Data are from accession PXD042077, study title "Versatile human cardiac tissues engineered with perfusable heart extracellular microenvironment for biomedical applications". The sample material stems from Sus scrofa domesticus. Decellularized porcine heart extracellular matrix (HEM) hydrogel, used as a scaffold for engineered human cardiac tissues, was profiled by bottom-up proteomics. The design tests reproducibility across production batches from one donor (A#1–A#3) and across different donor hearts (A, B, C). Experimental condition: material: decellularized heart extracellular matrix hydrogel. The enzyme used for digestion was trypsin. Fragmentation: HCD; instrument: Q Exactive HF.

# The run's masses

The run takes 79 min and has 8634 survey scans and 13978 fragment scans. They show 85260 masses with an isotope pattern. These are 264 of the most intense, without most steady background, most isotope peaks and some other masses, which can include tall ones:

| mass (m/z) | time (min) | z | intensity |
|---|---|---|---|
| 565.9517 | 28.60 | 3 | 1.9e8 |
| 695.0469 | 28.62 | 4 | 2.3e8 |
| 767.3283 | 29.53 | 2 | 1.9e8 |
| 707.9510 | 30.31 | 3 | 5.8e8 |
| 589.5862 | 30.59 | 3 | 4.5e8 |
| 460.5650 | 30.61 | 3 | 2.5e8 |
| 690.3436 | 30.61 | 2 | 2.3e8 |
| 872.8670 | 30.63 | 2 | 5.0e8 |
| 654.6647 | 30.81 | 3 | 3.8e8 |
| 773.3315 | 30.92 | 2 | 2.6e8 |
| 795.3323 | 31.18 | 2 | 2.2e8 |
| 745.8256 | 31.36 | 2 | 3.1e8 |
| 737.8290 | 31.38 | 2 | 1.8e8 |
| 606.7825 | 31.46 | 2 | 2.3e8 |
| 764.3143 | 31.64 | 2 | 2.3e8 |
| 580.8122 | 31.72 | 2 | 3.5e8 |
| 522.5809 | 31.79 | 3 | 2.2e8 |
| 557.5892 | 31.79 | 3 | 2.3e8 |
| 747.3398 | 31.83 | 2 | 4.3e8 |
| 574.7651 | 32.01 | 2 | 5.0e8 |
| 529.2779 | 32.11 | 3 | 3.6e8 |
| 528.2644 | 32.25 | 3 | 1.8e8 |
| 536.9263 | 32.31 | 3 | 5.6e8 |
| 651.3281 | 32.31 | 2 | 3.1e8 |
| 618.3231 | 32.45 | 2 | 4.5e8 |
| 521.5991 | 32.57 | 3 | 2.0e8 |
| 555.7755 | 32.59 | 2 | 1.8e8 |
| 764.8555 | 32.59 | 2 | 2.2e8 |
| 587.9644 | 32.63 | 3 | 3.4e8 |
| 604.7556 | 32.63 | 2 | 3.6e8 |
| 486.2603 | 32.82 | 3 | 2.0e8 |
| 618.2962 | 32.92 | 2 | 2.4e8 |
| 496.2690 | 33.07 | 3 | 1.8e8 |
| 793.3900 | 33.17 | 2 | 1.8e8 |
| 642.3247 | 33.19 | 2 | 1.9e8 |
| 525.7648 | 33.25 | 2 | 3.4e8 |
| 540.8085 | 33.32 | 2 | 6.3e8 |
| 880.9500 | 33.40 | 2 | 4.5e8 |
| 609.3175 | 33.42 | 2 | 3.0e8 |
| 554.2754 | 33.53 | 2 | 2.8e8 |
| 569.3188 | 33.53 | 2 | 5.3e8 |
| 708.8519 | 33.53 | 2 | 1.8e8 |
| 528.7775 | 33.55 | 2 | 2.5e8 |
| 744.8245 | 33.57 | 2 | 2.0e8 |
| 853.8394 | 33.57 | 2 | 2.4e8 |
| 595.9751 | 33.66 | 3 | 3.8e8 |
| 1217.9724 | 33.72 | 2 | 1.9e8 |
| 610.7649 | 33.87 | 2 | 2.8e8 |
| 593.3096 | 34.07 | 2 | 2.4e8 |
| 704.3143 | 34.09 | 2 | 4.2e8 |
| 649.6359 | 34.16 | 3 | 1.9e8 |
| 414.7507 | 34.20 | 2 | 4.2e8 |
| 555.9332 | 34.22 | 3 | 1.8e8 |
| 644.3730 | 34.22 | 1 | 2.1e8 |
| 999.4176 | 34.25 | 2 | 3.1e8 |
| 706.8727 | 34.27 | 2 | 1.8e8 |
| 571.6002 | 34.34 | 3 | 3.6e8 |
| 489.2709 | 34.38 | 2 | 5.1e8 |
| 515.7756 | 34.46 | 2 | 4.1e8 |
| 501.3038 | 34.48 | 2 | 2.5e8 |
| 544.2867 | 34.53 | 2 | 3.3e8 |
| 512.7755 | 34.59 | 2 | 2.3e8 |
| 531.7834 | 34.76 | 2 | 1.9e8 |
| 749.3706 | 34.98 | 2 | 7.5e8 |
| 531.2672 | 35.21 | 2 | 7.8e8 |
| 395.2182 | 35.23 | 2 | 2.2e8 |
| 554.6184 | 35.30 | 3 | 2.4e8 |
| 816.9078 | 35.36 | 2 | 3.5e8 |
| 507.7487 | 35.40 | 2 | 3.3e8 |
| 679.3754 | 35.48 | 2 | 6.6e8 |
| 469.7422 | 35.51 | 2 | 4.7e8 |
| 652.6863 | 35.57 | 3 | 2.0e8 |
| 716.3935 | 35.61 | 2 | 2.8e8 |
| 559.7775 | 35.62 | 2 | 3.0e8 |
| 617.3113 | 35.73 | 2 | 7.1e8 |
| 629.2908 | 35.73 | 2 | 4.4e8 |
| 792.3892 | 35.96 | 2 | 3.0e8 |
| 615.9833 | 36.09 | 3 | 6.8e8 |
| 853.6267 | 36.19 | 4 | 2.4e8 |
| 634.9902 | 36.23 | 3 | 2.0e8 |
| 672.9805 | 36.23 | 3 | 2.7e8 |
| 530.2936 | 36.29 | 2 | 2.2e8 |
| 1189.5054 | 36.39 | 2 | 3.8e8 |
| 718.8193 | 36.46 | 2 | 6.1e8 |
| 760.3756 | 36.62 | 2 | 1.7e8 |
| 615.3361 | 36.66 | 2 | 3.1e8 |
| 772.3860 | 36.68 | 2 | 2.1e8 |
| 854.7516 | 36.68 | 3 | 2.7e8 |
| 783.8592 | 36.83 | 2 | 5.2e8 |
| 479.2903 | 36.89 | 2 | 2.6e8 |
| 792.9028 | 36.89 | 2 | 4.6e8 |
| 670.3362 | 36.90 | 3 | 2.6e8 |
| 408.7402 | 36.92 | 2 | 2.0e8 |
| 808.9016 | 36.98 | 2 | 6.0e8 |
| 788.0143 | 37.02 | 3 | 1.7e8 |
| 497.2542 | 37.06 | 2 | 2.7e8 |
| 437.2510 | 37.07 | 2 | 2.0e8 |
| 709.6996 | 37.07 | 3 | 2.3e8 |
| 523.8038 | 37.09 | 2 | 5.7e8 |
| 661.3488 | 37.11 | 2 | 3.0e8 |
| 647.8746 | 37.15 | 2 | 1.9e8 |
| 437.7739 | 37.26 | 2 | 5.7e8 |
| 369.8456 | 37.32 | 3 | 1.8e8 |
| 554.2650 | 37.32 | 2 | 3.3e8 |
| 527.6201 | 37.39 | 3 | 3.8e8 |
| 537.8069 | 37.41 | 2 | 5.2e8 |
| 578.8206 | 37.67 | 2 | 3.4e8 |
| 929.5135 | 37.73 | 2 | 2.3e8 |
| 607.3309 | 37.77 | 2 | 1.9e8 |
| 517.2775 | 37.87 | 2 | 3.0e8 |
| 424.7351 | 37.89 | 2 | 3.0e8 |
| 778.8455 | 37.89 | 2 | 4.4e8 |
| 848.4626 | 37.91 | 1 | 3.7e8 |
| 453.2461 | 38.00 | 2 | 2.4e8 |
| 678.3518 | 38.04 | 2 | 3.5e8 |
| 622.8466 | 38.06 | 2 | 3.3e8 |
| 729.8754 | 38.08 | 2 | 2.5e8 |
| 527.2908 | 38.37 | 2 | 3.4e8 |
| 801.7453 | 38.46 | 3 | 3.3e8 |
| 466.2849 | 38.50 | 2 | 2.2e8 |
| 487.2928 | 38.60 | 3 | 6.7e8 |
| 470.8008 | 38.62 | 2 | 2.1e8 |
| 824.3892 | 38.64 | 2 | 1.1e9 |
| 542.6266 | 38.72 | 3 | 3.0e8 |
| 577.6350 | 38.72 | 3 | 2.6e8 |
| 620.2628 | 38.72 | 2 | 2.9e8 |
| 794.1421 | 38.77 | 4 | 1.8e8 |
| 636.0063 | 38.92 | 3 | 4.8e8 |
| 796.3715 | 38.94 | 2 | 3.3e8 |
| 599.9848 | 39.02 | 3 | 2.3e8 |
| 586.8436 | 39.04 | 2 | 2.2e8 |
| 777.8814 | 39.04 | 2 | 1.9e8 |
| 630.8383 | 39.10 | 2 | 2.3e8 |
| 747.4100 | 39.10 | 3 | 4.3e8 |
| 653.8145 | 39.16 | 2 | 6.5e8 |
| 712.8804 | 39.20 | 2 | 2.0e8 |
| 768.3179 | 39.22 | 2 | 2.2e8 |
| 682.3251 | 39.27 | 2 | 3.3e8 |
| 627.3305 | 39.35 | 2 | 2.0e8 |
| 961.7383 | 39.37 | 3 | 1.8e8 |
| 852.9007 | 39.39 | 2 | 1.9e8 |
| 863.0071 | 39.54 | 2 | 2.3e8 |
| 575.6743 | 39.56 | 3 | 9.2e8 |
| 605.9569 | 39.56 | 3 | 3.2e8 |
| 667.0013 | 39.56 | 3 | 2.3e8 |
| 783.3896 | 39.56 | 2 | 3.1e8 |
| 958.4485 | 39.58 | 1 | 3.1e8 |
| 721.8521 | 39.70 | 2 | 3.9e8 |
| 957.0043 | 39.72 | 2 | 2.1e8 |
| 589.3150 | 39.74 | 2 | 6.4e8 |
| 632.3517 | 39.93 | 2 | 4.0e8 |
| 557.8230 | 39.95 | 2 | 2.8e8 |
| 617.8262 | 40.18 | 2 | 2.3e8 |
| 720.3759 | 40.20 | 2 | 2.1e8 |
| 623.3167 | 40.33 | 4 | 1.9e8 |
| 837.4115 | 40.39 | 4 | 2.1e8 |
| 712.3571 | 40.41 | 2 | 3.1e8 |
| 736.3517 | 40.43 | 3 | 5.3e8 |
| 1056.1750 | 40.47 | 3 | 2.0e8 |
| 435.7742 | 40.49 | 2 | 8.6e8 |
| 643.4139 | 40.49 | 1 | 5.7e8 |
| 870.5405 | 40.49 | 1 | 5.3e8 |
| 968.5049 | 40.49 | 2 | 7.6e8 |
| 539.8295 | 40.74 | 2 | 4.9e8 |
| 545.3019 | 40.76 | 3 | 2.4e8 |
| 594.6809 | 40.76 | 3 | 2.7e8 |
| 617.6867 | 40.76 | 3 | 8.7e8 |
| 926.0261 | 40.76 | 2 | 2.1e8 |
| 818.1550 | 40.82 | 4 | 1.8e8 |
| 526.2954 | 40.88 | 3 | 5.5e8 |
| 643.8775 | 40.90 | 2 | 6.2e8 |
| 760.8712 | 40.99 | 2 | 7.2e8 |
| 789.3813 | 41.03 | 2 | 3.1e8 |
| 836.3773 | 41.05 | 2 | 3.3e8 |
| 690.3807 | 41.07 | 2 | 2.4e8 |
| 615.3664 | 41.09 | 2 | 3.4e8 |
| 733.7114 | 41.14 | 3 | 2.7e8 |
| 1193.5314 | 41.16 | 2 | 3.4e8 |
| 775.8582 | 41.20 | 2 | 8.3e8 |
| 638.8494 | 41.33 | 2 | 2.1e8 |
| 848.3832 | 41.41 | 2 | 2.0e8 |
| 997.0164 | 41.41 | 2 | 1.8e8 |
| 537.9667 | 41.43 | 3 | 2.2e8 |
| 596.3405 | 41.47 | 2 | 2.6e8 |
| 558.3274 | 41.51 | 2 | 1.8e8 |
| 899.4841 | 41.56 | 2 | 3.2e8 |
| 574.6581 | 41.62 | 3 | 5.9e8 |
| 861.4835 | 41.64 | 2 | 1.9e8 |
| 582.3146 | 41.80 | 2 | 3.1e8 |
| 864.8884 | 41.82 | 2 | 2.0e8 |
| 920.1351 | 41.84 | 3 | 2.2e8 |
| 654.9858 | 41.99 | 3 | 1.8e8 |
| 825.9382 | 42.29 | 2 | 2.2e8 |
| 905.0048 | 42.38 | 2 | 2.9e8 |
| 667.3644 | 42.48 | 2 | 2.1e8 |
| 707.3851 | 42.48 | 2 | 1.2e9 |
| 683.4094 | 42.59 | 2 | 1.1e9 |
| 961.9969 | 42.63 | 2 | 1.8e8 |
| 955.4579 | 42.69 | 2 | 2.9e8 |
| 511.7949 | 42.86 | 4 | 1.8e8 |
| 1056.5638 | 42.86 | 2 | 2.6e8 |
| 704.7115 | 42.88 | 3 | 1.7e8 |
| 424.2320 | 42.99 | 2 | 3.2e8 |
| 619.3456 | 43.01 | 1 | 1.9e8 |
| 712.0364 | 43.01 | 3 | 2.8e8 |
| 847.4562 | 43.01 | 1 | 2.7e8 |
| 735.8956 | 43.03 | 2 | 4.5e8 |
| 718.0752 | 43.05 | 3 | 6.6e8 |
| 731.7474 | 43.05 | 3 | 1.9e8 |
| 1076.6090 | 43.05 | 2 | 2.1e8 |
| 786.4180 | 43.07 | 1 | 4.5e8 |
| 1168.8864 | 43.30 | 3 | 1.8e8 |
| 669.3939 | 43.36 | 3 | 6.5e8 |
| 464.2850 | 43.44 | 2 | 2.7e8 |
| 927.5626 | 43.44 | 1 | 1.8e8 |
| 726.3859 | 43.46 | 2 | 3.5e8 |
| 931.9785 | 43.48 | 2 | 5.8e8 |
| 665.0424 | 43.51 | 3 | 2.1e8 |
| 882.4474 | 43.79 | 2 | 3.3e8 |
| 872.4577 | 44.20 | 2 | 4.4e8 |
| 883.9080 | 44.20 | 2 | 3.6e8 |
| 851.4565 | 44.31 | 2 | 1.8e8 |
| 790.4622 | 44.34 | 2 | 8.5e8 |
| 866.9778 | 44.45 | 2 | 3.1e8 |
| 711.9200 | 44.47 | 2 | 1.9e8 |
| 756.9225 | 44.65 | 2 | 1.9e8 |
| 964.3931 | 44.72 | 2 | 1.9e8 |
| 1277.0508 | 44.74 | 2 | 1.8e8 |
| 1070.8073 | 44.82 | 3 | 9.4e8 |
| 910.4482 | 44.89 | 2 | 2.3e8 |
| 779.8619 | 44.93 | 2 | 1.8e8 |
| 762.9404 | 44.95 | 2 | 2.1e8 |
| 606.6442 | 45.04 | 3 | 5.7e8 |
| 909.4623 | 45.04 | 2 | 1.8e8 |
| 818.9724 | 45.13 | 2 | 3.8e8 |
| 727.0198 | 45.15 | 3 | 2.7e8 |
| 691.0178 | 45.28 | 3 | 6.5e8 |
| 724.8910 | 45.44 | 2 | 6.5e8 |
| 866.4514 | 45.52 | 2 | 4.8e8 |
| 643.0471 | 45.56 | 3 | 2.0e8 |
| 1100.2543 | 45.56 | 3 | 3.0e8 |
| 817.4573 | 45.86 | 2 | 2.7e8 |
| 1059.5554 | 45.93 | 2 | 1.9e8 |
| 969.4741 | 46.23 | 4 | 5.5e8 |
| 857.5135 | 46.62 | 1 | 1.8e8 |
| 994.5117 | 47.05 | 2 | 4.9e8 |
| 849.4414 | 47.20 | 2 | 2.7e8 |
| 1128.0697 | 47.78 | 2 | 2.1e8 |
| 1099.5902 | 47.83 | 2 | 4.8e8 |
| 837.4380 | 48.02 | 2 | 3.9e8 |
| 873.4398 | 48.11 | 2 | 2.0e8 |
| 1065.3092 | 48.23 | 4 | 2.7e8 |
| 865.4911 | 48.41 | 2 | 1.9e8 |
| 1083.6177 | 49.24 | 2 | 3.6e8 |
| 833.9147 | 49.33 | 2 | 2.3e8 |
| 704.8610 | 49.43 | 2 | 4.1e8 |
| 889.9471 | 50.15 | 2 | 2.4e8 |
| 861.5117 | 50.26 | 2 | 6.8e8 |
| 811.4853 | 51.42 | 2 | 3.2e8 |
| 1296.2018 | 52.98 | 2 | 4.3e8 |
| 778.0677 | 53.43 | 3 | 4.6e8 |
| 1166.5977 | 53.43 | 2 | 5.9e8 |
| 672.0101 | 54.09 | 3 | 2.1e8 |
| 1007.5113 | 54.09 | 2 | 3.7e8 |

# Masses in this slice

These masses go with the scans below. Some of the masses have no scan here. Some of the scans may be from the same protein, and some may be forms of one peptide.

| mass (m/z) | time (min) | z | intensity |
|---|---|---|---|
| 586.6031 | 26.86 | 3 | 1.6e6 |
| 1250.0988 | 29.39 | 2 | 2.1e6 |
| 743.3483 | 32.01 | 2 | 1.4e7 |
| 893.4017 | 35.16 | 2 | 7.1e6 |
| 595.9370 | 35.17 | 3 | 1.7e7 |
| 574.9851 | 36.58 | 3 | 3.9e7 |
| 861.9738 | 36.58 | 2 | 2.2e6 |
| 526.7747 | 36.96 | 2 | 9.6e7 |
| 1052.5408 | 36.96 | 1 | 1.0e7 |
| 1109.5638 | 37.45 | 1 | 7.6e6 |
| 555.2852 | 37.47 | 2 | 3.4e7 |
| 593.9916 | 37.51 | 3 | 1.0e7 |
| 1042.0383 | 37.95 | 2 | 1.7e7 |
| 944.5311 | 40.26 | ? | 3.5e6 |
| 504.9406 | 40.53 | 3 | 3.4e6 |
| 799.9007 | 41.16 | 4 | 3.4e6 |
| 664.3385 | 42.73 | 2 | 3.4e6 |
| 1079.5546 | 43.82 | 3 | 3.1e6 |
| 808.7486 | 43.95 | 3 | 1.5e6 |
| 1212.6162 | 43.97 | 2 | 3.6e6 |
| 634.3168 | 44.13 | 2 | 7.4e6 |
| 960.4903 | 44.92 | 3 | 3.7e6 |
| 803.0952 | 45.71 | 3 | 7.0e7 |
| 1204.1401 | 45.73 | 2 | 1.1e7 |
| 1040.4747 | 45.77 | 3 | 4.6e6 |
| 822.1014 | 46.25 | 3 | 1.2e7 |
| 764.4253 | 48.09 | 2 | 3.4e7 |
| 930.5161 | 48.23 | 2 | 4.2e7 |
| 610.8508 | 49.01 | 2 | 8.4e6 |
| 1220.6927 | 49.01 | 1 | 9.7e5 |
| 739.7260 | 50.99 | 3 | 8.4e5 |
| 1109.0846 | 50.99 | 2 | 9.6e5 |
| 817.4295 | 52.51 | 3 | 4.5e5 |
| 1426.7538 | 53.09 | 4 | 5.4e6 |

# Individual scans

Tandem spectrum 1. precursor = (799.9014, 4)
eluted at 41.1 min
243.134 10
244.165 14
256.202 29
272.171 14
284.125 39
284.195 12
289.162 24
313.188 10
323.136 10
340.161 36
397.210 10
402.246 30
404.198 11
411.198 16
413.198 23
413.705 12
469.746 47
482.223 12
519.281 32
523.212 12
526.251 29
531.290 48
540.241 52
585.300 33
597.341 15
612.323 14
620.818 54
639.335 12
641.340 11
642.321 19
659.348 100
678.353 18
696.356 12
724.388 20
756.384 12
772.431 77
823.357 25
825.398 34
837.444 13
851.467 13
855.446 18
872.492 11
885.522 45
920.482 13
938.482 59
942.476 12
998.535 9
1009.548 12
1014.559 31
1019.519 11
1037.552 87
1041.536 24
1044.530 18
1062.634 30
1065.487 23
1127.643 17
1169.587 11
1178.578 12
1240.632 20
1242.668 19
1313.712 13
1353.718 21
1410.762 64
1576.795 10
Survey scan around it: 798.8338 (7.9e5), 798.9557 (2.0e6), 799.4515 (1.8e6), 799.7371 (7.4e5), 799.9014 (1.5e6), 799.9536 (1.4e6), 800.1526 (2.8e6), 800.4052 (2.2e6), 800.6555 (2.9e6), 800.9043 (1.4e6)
Peptide: not identified

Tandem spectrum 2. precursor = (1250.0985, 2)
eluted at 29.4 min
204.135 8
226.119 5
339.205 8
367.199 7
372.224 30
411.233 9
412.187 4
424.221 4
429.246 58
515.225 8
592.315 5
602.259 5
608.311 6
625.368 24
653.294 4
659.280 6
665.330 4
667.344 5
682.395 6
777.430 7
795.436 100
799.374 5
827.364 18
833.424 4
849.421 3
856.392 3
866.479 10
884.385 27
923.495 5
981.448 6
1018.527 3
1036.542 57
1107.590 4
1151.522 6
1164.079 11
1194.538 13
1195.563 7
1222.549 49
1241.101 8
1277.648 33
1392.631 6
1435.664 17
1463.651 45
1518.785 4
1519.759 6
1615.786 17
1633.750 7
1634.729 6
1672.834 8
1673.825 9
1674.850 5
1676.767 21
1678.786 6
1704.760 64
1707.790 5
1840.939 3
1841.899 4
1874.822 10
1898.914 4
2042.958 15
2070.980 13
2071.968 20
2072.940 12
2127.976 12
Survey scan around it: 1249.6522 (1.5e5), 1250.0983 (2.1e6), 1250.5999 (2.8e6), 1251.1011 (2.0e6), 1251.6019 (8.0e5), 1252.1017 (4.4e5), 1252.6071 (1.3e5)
Peptide: no confident match

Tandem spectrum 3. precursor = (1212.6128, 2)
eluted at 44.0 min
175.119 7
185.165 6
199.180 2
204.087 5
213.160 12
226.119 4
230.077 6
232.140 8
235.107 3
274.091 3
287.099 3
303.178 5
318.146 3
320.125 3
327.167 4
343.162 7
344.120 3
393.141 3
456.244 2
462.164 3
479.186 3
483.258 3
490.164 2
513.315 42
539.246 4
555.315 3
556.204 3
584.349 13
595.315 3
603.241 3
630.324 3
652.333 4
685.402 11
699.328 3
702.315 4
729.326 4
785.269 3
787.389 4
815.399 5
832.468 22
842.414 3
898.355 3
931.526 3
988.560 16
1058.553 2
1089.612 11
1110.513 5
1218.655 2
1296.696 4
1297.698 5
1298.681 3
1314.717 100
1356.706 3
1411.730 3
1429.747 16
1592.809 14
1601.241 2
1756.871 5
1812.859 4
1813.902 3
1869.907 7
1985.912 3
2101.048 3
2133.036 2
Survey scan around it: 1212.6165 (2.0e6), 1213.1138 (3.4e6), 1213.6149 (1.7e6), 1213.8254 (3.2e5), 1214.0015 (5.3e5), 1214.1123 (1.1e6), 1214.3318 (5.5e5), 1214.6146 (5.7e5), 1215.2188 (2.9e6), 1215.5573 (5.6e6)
Peptide: VLLNDGGYYDPQTGVFTAPLAGR - 99%
Annotation:
mz,ion
175.119,y1+
185.165,a2+
213.160,b2+
226.119,internal PQ
230.077,internal ND
232.140,y2+
287.099,internal NDG
303.178,y3+
327.167,internal PQT
343.162,internal LND
344.120,internal NDGG
393.141,internal DGGY
456.244,internal LLND
483.258,internal PQTGV
513.315,y5+
555.315,b5+
584.349,y6+
595.315,b6-NH3+
630.324,internal PQTGVF
652.333,b7-NH3+
685.402,y7+
815.399,b8-NH3+
832.468,y8+
988.560,y10+
1089.612,y11+
1110.513,b10+
1297.698,y13-NH3+
1314.717,y13+
1411.730,y14-H2O+
1429.747,y14+
1592.809,y15+
1869.907,y18+

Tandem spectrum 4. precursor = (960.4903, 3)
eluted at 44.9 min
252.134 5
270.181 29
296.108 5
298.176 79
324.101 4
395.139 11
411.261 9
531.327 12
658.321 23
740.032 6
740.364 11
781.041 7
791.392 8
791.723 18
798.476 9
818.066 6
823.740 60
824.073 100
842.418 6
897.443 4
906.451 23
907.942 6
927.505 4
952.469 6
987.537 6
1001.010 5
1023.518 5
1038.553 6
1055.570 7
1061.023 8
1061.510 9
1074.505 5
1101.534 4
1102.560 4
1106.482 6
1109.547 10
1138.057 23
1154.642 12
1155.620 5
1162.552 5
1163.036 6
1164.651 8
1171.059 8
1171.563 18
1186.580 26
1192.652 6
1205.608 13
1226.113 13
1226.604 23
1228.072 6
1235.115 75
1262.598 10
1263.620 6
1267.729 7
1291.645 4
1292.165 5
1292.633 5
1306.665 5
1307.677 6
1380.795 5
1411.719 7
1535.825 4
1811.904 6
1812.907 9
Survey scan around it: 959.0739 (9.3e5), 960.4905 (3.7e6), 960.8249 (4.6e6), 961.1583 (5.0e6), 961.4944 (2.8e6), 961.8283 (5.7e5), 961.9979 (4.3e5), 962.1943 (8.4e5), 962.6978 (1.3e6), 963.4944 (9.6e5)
Peptide: (+42.01)-AALLPPGPPPDERDFIQAYEEVREK - 90%
Annotation:
mz,ion
252.134,internal PPG
270.181,a3+
298.176,b3+
411.261,b4+
531.327,y4+
897.443,y14-H2O++
906.451,y14++
952.469,y7+
1023.518,y8+
1061.023,y17++
1101.534,b20-H2O++
1109.547,y18++
1138.057,y19++
1186.580,y20++
1226.113,y21-H2O++
1226.604,y21-NH3++
1235.115,y21++
1291.645,y22++
1411.719,y11+
1811.904,y14+
1812.907,y14+ isotope

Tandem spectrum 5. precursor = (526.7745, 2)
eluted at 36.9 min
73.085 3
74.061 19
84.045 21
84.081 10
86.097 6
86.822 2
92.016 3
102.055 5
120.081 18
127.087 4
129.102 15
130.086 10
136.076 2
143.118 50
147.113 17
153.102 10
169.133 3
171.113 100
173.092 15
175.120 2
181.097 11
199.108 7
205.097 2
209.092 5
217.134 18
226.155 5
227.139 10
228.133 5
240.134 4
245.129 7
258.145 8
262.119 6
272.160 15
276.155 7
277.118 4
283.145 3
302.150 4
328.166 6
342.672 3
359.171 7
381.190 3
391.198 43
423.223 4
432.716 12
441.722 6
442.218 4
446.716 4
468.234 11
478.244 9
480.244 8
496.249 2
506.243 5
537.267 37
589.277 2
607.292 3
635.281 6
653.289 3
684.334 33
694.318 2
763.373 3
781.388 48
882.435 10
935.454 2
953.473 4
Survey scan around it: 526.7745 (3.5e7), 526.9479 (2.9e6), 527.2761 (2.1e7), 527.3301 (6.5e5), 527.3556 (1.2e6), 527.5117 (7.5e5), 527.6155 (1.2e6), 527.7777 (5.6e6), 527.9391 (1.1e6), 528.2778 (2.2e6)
Peptide: VATPFGGFEK - 99%
Annotation:
mz,ion
74.061,imm. T
84.045,imm. E-H2O
84.081,imm. K-NH3
102.055,imm. E
120.081,imm. F
129.102,y1-H2O+
130.086,y1-NH3+
143.118,a2+
147.113,y1+
153.102,b2-H2O+
171.113,b2+
173.092,internal AT
181.097,internal TP-H2O
199.108,internal TP
205.097,internal FG
217.134,internal PF-CO
245.129,internal PF
258.145,y2-H2O+
262.119,internal FGG
272.160,b3+
276.155,y2+
277.118,internal FE
302.150,internal PFG
342.672,y6++
359.171,internal PFGG
391.198,y7++
423.223,y3+
432.716,y8-H2O++
441.722,y8++
468.234,y9-H2O++
480.244,y4+
506.243,internal PFGGF
537.267,y5+
635.281,internal PFGGFE
684.334,y6+
763.373,y7-H2O+
781.388,y7+
882.435,y8+
935.454,y9-H2O+
953.473,y9+

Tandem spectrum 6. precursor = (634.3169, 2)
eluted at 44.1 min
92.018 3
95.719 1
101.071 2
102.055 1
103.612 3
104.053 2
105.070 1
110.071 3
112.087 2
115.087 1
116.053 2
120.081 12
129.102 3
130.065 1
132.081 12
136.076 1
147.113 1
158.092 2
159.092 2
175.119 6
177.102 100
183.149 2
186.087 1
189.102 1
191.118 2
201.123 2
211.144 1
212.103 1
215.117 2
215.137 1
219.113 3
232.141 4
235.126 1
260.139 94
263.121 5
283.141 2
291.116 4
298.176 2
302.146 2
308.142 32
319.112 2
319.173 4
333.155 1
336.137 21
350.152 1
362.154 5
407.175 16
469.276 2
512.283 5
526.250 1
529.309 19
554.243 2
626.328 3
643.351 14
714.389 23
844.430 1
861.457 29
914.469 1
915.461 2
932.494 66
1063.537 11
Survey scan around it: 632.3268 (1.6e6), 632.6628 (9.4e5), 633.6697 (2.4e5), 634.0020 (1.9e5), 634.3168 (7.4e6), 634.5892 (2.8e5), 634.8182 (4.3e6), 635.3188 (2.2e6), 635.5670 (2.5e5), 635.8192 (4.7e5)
Peptide: (+57.02)-FMAFANPLSGR - 80%
Annotation:
mz,ion
104.053,imm. M
112.087,imm. R-NH3
120.081,imm. F
158.092,y1-NH3+
175.119,y1+
177.102,a1+
183.149,internal PL-CO
186.087,internal AN
191.118,internal AF-CO
201.123,internal LS
211.144,internal PL
212.103,internal NP
219.113,internal AF
232.141,y2+
283.141,internal ANP
298.176,internal PLS
302.146,y3-NH3+
308.142,a2+
319.173,y3+
333.155,internal FAN
336.137,b2+
350.152,internal MAF
407.175,b3+
512.283,y5-NH3+
526.250,a4+
529.309,y5+
554.243,b4+
626.328,y6-NH3+
643.351,y6+
714.389,y7+
844.430,y8-NH3+
861.457,y8+
915.461,y9-NH3+
932.494,y9+
1063.537,y10+

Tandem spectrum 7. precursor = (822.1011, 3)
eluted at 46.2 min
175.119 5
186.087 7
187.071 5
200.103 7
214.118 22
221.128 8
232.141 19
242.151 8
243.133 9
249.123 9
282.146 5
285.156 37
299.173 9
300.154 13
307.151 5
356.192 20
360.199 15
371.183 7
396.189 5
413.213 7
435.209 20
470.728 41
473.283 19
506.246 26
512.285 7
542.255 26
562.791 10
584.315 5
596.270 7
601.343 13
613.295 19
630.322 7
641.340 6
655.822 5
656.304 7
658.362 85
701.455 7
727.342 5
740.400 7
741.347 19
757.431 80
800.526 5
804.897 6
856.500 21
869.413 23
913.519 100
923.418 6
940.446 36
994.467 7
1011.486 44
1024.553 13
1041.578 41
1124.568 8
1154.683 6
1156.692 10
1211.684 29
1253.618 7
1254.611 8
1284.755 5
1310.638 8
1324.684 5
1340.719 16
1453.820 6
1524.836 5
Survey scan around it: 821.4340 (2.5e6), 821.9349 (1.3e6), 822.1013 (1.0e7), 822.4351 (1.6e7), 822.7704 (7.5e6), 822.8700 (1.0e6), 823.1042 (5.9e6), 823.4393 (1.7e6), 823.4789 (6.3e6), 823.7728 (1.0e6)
Peptide: (+57.02)-VGAAGEAQQAALEGLQGVVGQLQGR - 55%
Annotation:
mz,ion
175.119,y1+
186.087,internal QG
187.071,internal GE
200.103,internal AQ
214.118,b2+
232.141,y2+
242.151,internal LQ
243.133,internal LE
282.146,internal LEG-H2O
285.156,b3+
299.173,internal GLQ
300.154,internal LEG
356.192,b4+
360.199,y3+
413.213,b5+
473.283,y4+
542.255,b6+
584.315,y5-NH3+
601.343,y5+
613.295,b7+
641.340,y6-NH3+
658.362,y6+
740.400,y7-NH3+
741.347,b8+
757.431,y7+
856.500,y8+
869.413,b9+
913.519,y9+
923.418,b10-NH3+
940.446,b10+
994.467,b11-NH3+
1011.486,b11+
1024.553,y10-NH3+
1041.578,y10+
1124.568,b12+
1211.684,y12+
1253.618,b13+
1254.611,b13+ isotope
1310.638,b14+
1340.719,y13+
1453.820,y14+
1524.836,y15+

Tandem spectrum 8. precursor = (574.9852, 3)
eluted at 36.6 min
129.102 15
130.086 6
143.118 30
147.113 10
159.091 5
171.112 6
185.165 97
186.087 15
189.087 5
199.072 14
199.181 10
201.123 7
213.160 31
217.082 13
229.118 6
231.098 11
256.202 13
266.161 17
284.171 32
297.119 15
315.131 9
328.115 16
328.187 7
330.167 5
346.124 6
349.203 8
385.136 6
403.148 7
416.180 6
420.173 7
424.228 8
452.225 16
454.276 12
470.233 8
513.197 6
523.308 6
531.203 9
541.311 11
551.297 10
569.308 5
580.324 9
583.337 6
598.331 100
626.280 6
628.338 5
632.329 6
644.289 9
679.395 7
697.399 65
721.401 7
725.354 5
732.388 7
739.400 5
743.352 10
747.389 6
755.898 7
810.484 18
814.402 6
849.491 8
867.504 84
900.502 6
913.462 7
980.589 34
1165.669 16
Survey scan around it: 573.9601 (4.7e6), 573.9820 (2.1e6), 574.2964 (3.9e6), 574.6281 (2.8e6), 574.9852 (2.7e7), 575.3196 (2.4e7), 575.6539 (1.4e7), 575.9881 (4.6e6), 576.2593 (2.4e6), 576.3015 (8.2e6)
Peptide: VLDTEGQLGLVGSGLHK - 99%
Annotation:
mz,ion
129.102,y1-H2O+
130.086,y1-NH3+
143.118,internal LG-CO
147.113,y1+
171.112,internal LG
185.165,a2+
186.087,internal GQ
189.087,internal DT-CO
199.072,internal DT-H2O
201.123,internal LD-CO
213.160,b2+
217.082,internal DT
229.118,internal LD
231.098,internal TE
266.161,y2-H2O+
284.171,y2+
297.119,internal EGQ-H2O
315.131,internal EGQ
328.115,internal DTE-H2O
328.187,b3+
330.167,internal LDT
346.124,internal DTE
349.203,y7++
403.148,internal DTEG
416.180,internal TEGQ
454.276,y4+
541.311,y5+
569.308,prec-NH3+++
580.324,y6-H2O+
583.337,y12++
598.331,y6+
679.395,y7-H2O+
697.399,y7+
725.354,b7-H2O+
743.352,b7+
747.389,y15-NH3++
755.898,y15++
810.484,y8+
849.491,y9-H2O+
867.504,y9+
913.462,b9+
980.589,y10+
1165.669,y12+

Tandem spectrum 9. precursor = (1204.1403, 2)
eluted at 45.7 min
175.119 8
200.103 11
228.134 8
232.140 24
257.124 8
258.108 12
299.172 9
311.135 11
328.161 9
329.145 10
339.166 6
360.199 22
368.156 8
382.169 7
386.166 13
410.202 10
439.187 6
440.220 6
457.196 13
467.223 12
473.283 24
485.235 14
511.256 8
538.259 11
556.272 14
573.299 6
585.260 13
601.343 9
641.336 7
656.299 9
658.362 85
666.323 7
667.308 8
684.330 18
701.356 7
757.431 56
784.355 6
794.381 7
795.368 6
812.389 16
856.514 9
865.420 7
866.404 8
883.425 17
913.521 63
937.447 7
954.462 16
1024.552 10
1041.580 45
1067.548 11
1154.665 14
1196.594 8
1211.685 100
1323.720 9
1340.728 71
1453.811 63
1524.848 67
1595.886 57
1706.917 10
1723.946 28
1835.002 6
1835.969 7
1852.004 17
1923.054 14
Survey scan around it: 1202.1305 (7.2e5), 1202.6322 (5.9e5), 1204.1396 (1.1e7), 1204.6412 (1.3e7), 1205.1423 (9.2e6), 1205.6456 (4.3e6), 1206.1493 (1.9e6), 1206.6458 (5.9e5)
Peptide: VGAAGEAQQAALEGLQGVVGQLQGR - 99%
Annotation:
mz,ion
175.119,y1+
200.103,internal AQ
228.134,b3+
232.140,y2+
257.124,internal QQ
258.108,internal AGE
299.172,b4+
311.135,internal EAQ-H2O
328.161,internal AQQ
329.145,internal EAQ
360.199,y3+
386.166,internal GEAQ
467.223,b6-H2O+
473.283,y4+
485.235,b6+
538.259,b7-H2O+
556.272,b7+
601.343,y5+
641.336,y6-NH3+
658.362,y6+
666.323,b8-H2O+
667.308,b8-NH3+
684.330,b8+
757.431,y7+
794.381,b9-H2O+
795.368,b9-NH3+
812.389,b9+
865.420,b10-H2O+
866.404,b10-NH3+
883.425,b10+
913.521,y9+
954.462,b11+
1024.552,y10-NH3+
1041.580,y10+
1067.548,b12+
1154.665,y11+
1196.594,b13+
1211.685,y12+
1340.728,y13+
1453.811,y14+
1524.848,y15+
1595.886,y16+
1706.917,y17-NH3+
1723.946,y17+
1852.004,y18+
1923.054,y19+

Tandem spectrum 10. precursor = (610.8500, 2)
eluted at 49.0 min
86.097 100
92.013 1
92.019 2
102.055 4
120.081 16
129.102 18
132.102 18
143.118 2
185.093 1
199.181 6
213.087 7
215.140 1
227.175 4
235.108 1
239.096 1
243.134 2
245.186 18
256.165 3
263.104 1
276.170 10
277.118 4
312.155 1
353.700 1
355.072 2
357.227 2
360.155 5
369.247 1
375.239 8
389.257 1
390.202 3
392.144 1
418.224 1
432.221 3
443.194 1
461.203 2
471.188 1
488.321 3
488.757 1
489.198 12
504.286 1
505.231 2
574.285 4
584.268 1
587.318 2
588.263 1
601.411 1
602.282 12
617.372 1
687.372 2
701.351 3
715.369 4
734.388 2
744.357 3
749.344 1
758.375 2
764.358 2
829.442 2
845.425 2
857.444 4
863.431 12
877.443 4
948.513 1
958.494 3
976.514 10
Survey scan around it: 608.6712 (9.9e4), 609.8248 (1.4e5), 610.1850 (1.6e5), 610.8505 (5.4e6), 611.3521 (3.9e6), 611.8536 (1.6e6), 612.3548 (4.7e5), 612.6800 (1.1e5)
Peptide: FKVPDFELLL - 99%
Annotation:
mz,ion
86.097,imm. L/I
102.055,imm. E
120.081,imm. F
132.102,y1+
185.093,internal PD-CO
213.087,internal PD
215.140,internal EL-CO
227.175,y2-H2O+
235.108,internal DF-CO
243.134,internal EL
245.186,y2+
263.104,internal DF
276.170,b2+
277.118,internal FE
312.155,internal VPD
357.227,b3-H2O+
360.155,internal PDF
375.239,b3+
390.202,internal FEL
392.144,internal DFE
432.221,b7++
488.757,b8++
489.198,internal PDFE
505.231,internal DFEL
587.318,b5+
602.282,internal PDFEL
715.369,internal PDFELL
734.388,b6+
845.425,b7-H2O+
863.431,b7+
948.513,a8+
958.494,b8-H2O+
976.514,b8+

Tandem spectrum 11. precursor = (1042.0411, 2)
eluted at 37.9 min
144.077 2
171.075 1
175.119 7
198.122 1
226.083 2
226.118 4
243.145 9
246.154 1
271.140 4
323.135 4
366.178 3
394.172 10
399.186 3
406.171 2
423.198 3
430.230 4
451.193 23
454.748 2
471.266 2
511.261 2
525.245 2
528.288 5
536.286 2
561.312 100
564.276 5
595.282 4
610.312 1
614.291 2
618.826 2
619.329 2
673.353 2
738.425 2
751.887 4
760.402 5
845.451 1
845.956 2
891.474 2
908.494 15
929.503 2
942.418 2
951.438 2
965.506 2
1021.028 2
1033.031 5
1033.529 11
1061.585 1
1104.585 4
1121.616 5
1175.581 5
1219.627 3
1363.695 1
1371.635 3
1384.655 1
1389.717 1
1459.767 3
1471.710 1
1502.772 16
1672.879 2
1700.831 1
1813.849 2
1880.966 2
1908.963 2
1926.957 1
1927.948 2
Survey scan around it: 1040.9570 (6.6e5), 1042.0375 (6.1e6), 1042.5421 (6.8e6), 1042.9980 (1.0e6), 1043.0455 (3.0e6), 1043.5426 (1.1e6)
Peptide: no peptide assigned

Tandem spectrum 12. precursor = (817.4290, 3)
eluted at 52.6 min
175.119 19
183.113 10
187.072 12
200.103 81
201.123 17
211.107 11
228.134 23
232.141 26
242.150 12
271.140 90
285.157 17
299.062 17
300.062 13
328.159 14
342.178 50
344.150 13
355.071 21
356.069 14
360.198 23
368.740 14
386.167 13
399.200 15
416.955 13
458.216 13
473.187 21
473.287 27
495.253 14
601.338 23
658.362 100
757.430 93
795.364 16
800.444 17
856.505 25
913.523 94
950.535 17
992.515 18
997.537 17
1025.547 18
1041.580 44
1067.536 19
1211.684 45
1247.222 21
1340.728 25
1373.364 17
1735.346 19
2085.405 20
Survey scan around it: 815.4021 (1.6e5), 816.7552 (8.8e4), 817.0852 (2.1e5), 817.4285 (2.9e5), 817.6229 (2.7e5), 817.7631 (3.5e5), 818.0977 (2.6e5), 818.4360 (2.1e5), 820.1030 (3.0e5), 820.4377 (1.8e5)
Against scan 9, this peptide measures about 43.00 Da heavier. Recurring here: scan 9's y4+, y5+, y6+, y7+, y9+, y10+, y12+ and y13+. Moved by the same mass: scan 9's b3+ to 271.140, b4+ to 342.178.
Peptide: (+43.01)-VGAAGEAQQAALEGLQGVVGQLQGR - 90%
Annotation:
mz,ion
175.119,y1+
187.072,internal GE
200.103,b2+
232.141,y2+
242.150,internal LQ
271.140,b3+
285.157,internal QGV
328.159,internal AQQ
342.178,b4+
360.198,y3+
386.167,internal GEAQ
399.200,b5+
473.287,y4+
601.338,y5+
658.362,y6+
757.430,y7+
856.505,y8+
913.523,y9+
1041.580,y10+
1211.684,y12+
1340.728,y13+

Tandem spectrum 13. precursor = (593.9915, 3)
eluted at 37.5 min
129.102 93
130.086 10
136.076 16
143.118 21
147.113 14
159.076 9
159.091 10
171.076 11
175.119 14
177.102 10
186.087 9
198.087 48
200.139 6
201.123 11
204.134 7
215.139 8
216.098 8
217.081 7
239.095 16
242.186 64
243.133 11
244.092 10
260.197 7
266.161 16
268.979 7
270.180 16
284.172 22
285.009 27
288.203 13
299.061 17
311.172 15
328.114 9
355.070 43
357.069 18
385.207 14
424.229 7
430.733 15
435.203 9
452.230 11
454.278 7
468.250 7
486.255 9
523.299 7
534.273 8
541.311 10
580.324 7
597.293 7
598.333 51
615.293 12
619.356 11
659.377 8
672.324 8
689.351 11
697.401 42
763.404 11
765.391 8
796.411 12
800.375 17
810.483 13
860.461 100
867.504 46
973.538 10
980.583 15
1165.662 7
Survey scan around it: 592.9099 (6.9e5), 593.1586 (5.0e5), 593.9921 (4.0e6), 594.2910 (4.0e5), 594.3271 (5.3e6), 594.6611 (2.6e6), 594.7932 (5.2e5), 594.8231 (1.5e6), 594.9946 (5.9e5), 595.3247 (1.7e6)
Compared with scan 8, the neutral mass is about 57.02 Da heavier. The peaks in common include that scan's y4+, y5+, y6+, y7+, y8+, y9+, y10+ and y12+. Shifted by that mass: scan 8's b2+ to 270.180, b3+ to 385.207, b7+ to 800.375.
Peptide: (+57.02)-VLDTEGQLGLVGSGLHK - 75%
Annotation:
mz,ion
129.102,a1+
130.086,y1-NH3+
147.113,y1+
186.087,internal GQ
217.081,internal DT
242.186,a2+
266.161,y2-H2O+
270.180,b2+
284.172,y2+
385.207,b3+
454.278,y4+
468.250,b4-H2O+
486.255,b4+
523.299,y5-H2O+
541.311,y5+
580.324,y6-H2O+
597.293,b5-H2O+
598.333,y6+
615.293,b5+
672.324,b6+
697.401,y7+
800.375,b7+
810.483,y8+
867.504,y9+
980.583,y10+
1165.662,y12+

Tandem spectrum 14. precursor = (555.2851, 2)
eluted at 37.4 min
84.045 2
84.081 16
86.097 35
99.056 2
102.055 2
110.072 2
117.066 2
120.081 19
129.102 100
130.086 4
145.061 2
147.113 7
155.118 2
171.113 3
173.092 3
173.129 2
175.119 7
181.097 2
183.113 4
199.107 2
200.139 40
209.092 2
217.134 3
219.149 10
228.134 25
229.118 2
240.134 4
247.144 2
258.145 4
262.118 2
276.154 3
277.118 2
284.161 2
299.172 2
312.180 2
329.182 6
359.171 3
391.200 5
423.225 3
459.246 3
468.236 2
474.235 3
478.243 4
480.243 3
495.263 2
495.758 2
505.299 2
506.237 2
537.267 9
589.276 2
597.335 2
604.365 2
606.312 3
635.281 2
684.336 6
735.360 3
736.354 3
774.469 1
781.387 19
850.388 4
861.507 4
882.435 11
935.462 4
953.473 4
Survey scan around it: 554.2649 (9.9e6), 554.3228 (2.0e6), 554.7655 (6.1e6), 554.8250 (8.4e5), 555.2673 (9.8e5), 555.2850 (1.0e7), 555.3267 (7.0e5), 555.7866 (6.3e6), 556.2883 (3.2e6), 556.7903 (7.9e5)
Against scan 5, this peptide measures about 57.02 Da heavier. The peaks in common include scan 5's y3+, y4+, y5+, y6+, y7+, y7++, y8+ and y9+. Shifted by that mass: that scan's b2+ to 228.134, b3+ to 329.182.
Peptide: (+57.02)-VATPFGGFEK - 90%
Annotation:
mz,ion
84.045,imm. E-H2O
84.081,imm. K-NH3
102.055,imm. E
120.081,imm. F
129.102,a1+
130.086,y1-NH3+
147.113,y1+
171.113,internal TP-CO
173.092,internal AT
181.097,internal TP-H2O
199.107,internal TP
200.139,a2+
228.134,b2+
258.145,y2-H2O+
262.118,internal FGG
276.154,y2+
277.118,internal FE
329.182,b3+
359.171,internal PFGG
391.200,y7++
423.225,y3+
468.236,y9-H2O++
480.243,y4+
506.237,internal PFGGF
537.267,y5+
635.281,internal PFGGFE
684.336,y6+
781.387,y7+
882.435,y8+
935.462,y9-H2O+
953.473,y9+

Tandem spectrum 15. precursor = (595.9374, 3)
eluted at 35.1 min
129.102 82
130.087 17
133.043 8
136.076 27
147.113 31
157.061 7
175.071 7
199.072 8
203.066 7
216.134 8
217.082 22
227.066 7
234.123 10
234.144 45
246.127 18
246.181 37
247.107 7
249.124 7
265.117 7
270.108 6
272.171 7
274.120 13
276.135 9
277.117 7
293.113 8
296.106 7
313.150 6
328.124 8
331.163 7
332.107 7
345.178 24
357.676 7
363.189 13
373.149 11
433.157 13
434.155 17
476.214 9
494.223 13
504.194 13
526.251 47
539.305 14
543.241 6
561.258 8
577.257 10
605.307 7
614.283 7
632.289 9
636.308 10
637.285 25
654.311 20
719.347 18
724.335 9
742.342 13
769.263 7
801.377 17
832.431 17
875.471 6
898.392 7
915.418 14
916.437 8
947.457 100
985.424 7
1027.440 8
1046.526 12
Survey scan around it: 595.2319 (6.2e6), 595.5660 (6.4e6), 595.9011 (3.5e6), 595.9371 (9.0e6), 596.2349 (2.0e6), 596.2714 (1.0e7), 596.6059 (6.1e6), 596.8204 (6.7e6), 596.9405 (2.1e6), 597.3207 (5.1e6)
Peptide: SDKYTFENFQYESK - 99%
Annotation:
mz,ion
129.102,y1-H2O+
130.087,y1-NH3+
136.076,imm. Y
147.113,y1+
175.071,a2+
199.072,internal ES-H2O
203.066,b2+
216.134,y2-H2O+
217.082,internal ES
234.144,y2+
247.107,internal YT-H2O
249.124,internal TF
265.117,internal YT
276.135,internal FQ
277.117,internal FE
293.113,internal YE
313.150,b3-H2O+
331.163,b3+
345.178,y3-H2O+
363.189,y3+
476.214,b4-H2O+
494.223,b4+
526.251,y4+
577.257,b5-H2O+
636.308,y5-H2O+
637.285,y5-NH3+
654.311,y5+
724.335,b6-H2O+
742.342,b6+
801.377,y6+
898.392,y7-NH3+
915.418,y7+
985.424,b8+
1027.440,y8-NH3+

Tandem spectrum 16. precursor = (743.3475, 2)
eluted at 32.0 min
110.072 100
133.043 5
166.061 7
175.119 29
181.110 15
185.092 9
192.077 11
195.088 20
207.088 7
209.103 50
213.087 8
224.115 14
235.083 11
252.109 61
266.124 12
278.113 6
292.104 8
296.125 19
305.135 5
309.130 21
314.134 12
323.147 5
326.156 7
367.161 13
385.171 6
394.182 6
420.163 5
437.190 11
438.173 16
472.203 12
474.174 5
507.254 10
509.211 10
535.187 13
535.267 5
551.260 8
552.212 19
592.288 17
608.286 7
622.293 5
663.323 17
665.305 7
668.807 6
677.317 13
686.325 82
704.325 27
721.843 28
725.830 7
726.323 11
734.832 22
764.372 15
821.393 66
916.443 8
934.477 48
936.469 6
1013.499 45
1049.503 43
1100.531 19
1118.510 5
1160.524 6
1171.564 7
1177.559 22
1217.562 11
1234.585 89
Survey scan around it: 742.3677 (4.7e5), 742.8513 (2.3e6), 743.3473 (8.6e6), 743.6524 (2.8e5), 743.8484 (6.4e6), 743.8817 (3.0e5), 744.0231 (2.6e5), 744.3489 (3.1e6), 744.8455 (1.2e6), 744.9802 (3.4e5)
Peptide: HAGGDNQKDIM(+15.99)QR - 60%
Annotation:
mz,ion
110.072,imm. H
175.119,y1+
181.110,a2+
209.103,b2+
266.124,b3+
305.135,b4-H2O+
323.147,b4+
420.163,b5-H2O+
438.173,b5+
535.187,b6-NH3+
552.212,b6+
734.832,prec-NH3++
934.477,y7+

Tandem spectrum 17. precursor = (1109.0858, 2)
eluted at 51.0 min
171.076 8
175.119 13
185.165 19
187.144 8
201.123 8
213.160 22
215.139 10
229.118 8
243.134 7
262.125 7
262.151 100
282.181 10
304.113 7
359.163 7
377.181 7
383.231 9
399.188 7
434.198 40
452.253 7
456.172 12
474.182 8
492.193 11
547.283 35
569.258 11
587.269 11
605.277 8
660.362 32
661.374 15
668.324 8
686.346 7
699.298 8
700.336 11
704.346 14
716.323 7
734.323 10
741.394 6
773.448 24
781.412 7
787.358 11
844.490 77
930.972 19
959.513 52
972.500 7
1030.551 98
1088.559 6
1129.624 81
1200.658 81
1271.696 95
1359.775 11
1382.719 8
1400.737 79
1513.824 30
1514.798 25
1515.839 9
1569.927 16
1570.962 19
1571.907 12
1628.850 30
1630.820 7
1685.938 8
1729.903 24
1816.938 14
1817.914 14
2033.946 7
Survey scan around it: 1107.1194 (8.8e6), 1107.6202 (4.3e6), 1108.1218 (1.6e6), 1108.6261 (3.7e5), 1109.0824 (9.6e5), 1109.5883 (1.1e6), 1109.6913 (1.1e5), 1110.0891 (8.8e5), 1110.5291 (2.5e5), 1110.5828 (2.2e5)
Peptide: VLSTSTDLEAAVADALLLGDSR - 99%
Annotation:
mz,ion
175.119,y1+
185.165,a2+
201.123,internal LS
213.160,b2+
215.139,internal LE-CO
229.118,internal DL
243.134,internal LE
262.151,y2+
282.181,b3-H2O+
304.113,internal STD
359.163,y3-H2O+
377.181,y3+
383.231,b4-H2O+
434.198,y4+
547.283,y5+
660.362,y6+
704.346,b7+
773.448,y7+
844.490,y8+
959.513,y9+
1030.551,y10+
1129.624,y11+
1200.658,y12+
1271.696,y13+
1382.719,y14-H2O+
1400.737,y14+
1513.824,y15+
1628.850,y16+
1729.903,y17+
1816.938,y18+

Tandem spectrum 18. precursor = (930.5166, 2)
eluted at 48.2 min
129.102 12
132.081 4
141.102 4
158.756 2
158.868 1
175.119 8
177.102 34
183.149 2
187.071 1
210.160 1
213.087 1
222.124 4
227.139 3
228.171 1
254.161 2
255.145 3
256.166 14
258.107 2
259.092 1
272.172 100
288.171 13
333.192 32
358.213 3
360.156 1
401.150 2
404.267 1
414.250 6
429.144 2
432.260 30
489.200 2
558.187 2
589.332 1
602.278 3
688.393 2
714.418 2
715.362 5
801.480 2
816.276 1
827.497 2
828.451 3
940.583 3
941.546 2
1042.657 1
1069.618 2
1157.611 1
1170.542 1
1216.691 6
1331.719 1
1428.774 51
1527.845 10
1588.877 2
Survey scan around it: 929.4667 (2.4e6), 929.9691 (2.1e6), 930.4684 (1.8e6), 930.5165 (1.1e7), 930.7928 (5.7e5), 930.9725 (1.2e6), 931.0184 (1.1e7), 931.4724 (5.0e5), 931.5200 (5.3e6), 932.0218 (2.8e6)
Peptide: (+57.02)-FKVPDFELLLLTDPR - 75%
Annotation:
mz,ion
175.119,y1+
177.102,a1+
213.087,internal PD
228.171,internal KV
254.161,y2-H2O+
255.145,y2-NH3+
272.172,y2+
333.192,b2+
360.156,internal PDF
404.267,a3+
414.250,y7++
432.260,b3+
489.200,internal PDFE
602.278,internal PDFEL
714.418,y6+
715.362,internal PDFELL
827.497,y7+
940.583,y8+
1069.618,y9+
1216.691,y10+
1331.719,y11+
1428.774,y12+
1527.845,y13+

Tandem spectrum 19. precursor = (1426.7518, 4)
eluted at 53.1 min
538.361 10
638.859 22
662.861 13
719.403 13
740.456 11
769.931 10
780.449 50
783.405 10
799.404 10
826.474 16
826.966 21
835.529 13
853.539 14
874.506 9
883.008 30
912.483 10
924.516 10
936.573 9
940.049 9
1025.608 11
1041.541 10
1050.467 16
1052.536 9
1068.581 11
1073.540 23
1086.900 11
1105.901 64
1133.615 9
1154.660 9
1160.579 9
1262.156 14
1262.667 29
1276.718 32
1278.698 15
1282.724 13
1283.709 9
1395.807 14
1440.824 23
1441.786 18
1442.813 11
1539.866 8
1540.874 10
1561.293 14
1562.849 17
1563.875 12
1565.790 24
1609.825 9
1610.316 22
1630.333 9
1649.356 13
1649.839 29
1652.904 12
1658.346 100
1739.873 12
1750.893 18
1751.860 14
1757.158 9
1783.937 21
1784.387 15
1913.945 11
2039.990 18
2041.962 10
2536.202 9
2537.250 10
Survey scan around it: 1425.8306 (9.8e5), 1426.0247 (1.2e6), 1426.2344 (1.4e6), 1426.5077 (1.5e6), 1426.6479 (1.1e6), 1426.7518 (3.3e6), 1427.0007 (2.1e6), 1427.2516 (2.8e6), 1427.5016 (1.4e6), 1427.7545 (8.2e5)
Peptide: no confident match

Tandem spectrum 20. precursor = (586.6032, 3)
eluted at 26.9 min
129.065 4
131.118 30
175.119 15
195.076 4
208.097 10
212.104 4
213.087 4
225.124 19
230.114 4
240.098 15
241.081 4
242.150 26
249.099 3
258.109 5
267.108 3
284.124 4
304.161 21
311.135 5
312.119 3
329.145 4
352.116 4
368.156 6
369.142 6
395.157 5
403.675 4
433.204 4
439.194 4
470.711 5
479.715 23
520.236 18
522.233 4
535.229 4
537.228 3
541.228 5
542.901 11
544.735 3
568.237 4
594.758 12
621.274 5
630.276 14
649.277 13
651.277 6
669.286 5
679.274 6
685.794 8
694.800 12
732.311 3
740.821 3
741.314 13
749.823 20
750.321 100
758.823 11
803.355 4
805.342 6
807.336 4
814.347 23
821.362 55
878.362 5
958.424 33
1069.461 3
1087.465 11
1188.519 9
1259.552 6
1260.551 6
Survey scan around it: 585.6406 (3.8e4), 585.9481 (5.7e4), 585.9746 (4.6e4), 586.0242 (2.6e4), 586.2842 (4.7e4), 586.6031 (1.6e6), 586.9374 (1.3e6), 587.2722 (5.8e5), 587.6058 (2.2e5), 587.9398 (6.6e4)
Peptide: LQQEATEHATESEER - 99%
Annotation:
mz,ion
175.119,y1+
208.097,y3-H2O++
225.124,b2-NH3+
230.114,internal QE-CO
240.098,internal QE-H2O
242.150,b2+
249.099,internal EH-H2O
258.109,internal QE
267.108,internal EH
304.161,y2+
311.135,internal QEA-H2O
329.145,internal QEA
368.156,internal TEH
433.204,y3+
439.194,internal ATEH
470.711,y8-H2O++
479.715,y8++
520.236,y4+
535.229,y9-H2O++
594.758,y10++
621.274,y11-H2O++
630.276,y11++
649.277,y5+
685.794,y12-H2O++
694.800,y12++
732.311,y6-H2O+
749.823,y13-H2O++
750.321,y6+
758.823,y13++
803.355,y7-H2O+
814.347,y14-NH3++
821.362,y7+
958.424,y8+
1069.461,y9-H2O+
1087.465,y9+
1188.519,y10+
1259.552,y11+
1260.551,y11+ isotope

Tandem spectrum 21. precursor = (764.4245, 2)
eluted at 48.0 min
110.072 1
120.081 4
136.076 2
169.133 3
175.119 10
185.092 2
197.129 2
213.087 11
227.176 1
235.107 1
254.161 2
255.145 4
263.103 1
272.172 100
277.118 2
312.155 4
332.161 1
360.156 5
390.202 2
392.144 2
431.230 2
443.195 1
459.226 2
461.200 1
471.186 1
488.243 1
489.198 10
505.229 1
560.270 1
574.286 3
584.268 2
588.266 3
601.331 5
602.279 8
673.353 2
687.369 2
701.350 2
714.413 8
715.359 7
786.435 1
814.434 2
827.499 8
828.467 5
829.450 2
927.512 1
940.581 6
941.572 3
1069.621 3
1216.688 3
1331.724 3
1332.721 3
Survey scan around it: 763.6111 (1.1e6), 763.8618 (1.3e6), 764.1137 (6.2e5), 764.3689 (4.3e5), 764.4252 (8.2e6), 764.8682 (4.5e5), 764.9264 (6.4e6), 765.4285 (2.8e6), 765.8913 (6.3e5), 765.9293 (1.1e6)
Peptide: VPDFELLLLTDPR - 99%
Annotation:
mz,ion
120.081,imm. F
169.133,a2+
175.119,y1+
185.092,internal PD-CO
197.129,b2+
213.087,internal PD
227.176,internal LL
235.107,internal DF-CO
254.161,y2-H2O+
255.145,y2-NH3+
263.103,internal DF
272.172,y2+
277.118,internal FE
312.155,b3+
360.156,internal PDF
390.202,internal FEL
392.144,internal DFE
431.230,a4+
459.226,b4+
488.243,y4+
489.198,internal PDFE
505.229,internal DFEL
560.270,a5+
588.266,b5+
601.331,y5+
602.279,internal PDFEL
673.353,a6+
701.350,b6+
714.413,y6+
786.435,a7+
814.434,b7+
827.499,y7+
927.512,b8+
940.581,y8+
1069.621,y9+
1216.688,y10+
1331.724,y11+
1332.721,y11+ isotope

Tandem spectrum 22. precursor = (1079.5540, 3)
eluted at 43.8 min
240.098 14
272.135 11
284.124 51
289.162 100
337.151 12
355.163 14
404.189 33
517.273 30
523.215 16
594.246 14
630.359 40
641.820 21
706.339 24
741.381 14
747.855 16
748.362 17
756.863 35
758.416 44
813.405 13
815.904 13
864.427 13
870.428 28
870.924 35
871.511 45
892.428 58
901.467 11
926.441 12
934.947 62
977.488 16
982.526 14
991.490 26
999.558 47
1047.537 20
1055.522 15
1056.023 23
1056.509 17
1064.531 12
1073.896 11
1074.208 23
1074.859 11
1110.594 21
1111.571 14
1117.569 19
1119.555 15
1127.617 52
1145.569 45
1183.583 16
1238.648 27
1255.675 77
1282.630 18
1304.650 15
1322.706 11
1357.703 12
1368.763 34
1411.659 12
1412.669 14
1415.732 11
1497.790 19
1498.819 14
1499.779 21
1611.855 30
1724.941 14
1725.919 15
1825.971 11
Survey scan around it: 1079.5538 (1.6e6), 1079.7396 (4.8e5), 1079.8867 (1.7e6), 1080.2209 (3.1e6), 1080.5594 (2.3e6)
Peptide: (-17.03)-QQPADAAARPGVHETLNEIQQQLQLLDNR - 99%
Annotation:
mz,ion
240.098,b2+
272.135,y2-NH3+
284.124,internal PAD
289.162,y2+
337.151,b3+
355.163,internal PADA
404.189,y3+
517.273,y4+
523.215,b5+
594.246,b6+
630.359,y5+
641.820,b13++
706.339,b14++
747.855,b15-H2O++
748.362,b15-H2O++ isotope
756.863,b15++
758.416,y6+
813.405,b16++
864.427,a9+
870.428,b17++
870.924,b17++ isotope
892.428,b9+
926.441,b18-NH3++
934.947,b18++
982.526,y8-NH3+
991.490,b19++
999.558,y8+
1055.522,b20++
1056.023,b20++ isotope
1110.594,y9-NH3+
1117.569,a12+
1119.555,b21++
1127.617,y9+
1145.569,b12+
1183.583,b22++
1238.648,y10-NH3+
1255.675,y10+
1282.630,b13+
1368.763,y11+
1411.659,b14+
1412.669,b14+ isotope
1497.790,y12+
1611.855,y13+
1724.941,y14+
1825.971,y15+

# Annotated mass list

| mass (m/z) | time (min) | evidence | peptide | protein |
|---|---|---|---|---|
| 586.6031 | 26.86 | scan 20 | LQQEATEHATESEER | EMILIN-1 (A0A4X1TNP4) |
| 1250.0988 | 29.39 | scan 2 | no label | - |
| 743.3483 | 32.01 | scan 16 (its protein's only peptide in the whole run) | HAGGDNQKDIM(+15.99)QR (uncertain) | Polypeptide N-acetylgalactosaminyltransferase (A0A4X1V328), if the peptide is right (rests on one peptide) |
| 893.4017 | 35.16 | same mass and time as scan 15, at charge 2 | SDKYTFENFQYESK | Myozenin 2 (A0A4X1V397) |
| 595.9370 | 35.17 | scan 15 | SDKYTFENFQYESK | Myozenin 2 (A0A4X1V397) |
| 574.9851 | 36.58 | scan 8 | VLDTEGQLGLVGSGLHK | EMILIN-1 (A0A4X1TNP4) |
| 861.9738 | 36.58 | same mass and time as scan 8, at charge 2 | VLDTEGQLGLVGSGLHK | EMILIN-1 (A0A4X1TNP4) |
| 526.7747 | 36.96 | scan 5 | VATPFGGFEK | Myozenin 2 (A0A4X1V397) |
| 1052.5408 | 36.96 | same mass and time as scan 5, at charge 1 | VATPFGGFEK | Myozenin 2 (A0A4X1V397) |
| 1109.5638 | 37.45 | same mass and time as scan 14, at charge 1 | (+57.02)-VATPFGGFEK | Myozenin 2 (A0A4X1V397) |
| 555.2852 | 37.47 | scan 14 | (+57.02)-VATPFGGFEK | Myozenin 2 (A0A4X1V397) |
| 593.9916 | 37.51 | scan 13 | (+57.02)-VLDTEGQLGLVGSGLHK (uncertain) | EMILIN-1 (A0A4X1TNP4), if the peptide is right |
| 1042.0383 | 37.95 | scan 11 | no label | - |
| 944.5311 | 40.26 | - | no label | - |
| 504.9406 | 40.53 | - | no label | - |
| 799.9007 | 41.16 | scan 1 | no label | - |
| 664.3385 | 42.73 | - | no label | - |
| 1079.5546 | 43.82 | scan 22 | (-17.03)-QQPADAAARPGVHETLNEIQQQLQLLDNR | EMILIN-1 (A0A4X1TNP4) |
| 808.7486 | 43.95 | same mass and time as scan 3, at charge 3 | VLLNDGGYYDPQTGVFTAPLAGR | a variant or close relative of EMILIN-1 (A0A4X1TNP4) |
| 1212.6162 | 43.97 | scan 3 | VLLNDGGYYDPQTGVFTAPLAGR | a variant or close relative of EMILIN-1 (A0A4X1TNP4) |
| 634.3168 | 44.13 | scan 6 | (+57.02)-FMAFANPLSGR (uncertain) | Myozenin 2 (A0A4X1V397), if the peptide is right |
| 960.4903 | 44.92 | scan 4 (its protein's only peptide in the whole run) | (+42.01)-AALLPPGPPPDERDFIQAYEEVREK | PLEC (rests on one peptide) |
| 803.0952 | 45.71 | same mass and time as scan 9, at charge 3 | VGAAGEAQQAALEGLQGVVGQLQGR | EMILIN-1 (A0A4X1TNP4) |
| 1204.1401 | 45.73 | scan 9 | VGAAGEAQQAALEGLQGVVGQLQGR | EMILIN-1 (A0A4X1TNP4) |
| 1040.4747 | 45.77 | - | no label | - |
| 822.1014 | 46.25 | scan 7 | (+57.02)-VGAAGEAQQAALEGLQGVVGQLQGR (uncertain) | EMILIN-1 (A0A4X1TNP4), if the peptide is right |
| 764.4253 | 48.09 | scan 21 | VPDFELLLLTDPR | Myozenin 2 (A0A4X1V397) |
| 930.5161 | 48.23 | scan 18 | (+57.02)-FKVPDFELLLLTDPR (uncertain) | Myozenin 2 (A0A4X1V397), if the peptide is right |
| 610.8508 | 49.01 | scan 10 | FKVPDFELLL | Myozenin 2 (A0A4X1V397) |
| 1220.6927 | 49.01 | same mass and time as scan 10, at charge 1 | FKVPDFELLL | Myozenin 2 (A0A4X1V397) |
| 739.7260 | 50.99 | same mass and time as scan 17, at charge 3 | VLSTSTDLEAAVADALLLGDSR | TOG domain-containing protein (A0A8D1H9K6) |
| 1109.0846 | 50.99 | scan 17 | VLSTSTDLEAAVADALLLGDSR | TOG domain-containing protein (A0A8D1H9K6) |
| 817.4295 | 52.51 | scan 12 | (+43.01)-VGAAGEAQQAALEGLQGVVGQLQGR | EMILIN-1 (A0A4X1TNP4) |
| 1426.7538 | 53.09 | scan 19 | no label | - |

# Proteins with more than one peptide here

- Scans 3, 8, 9, 12, 20 and 22: 5 peptides of EMILIN-1 (A0A4X1TNP4) or of its close relatives. Scans 7 and 13 may belong here too.
- Scans 5, 10, 14, 15 and 21: 4 peptides of Myozenin 2 (A0A4X1V397). These scans cover residues 65-78, 199-208 and 215-229 of its 275 residues. Scans 6 and 18 may belong here too.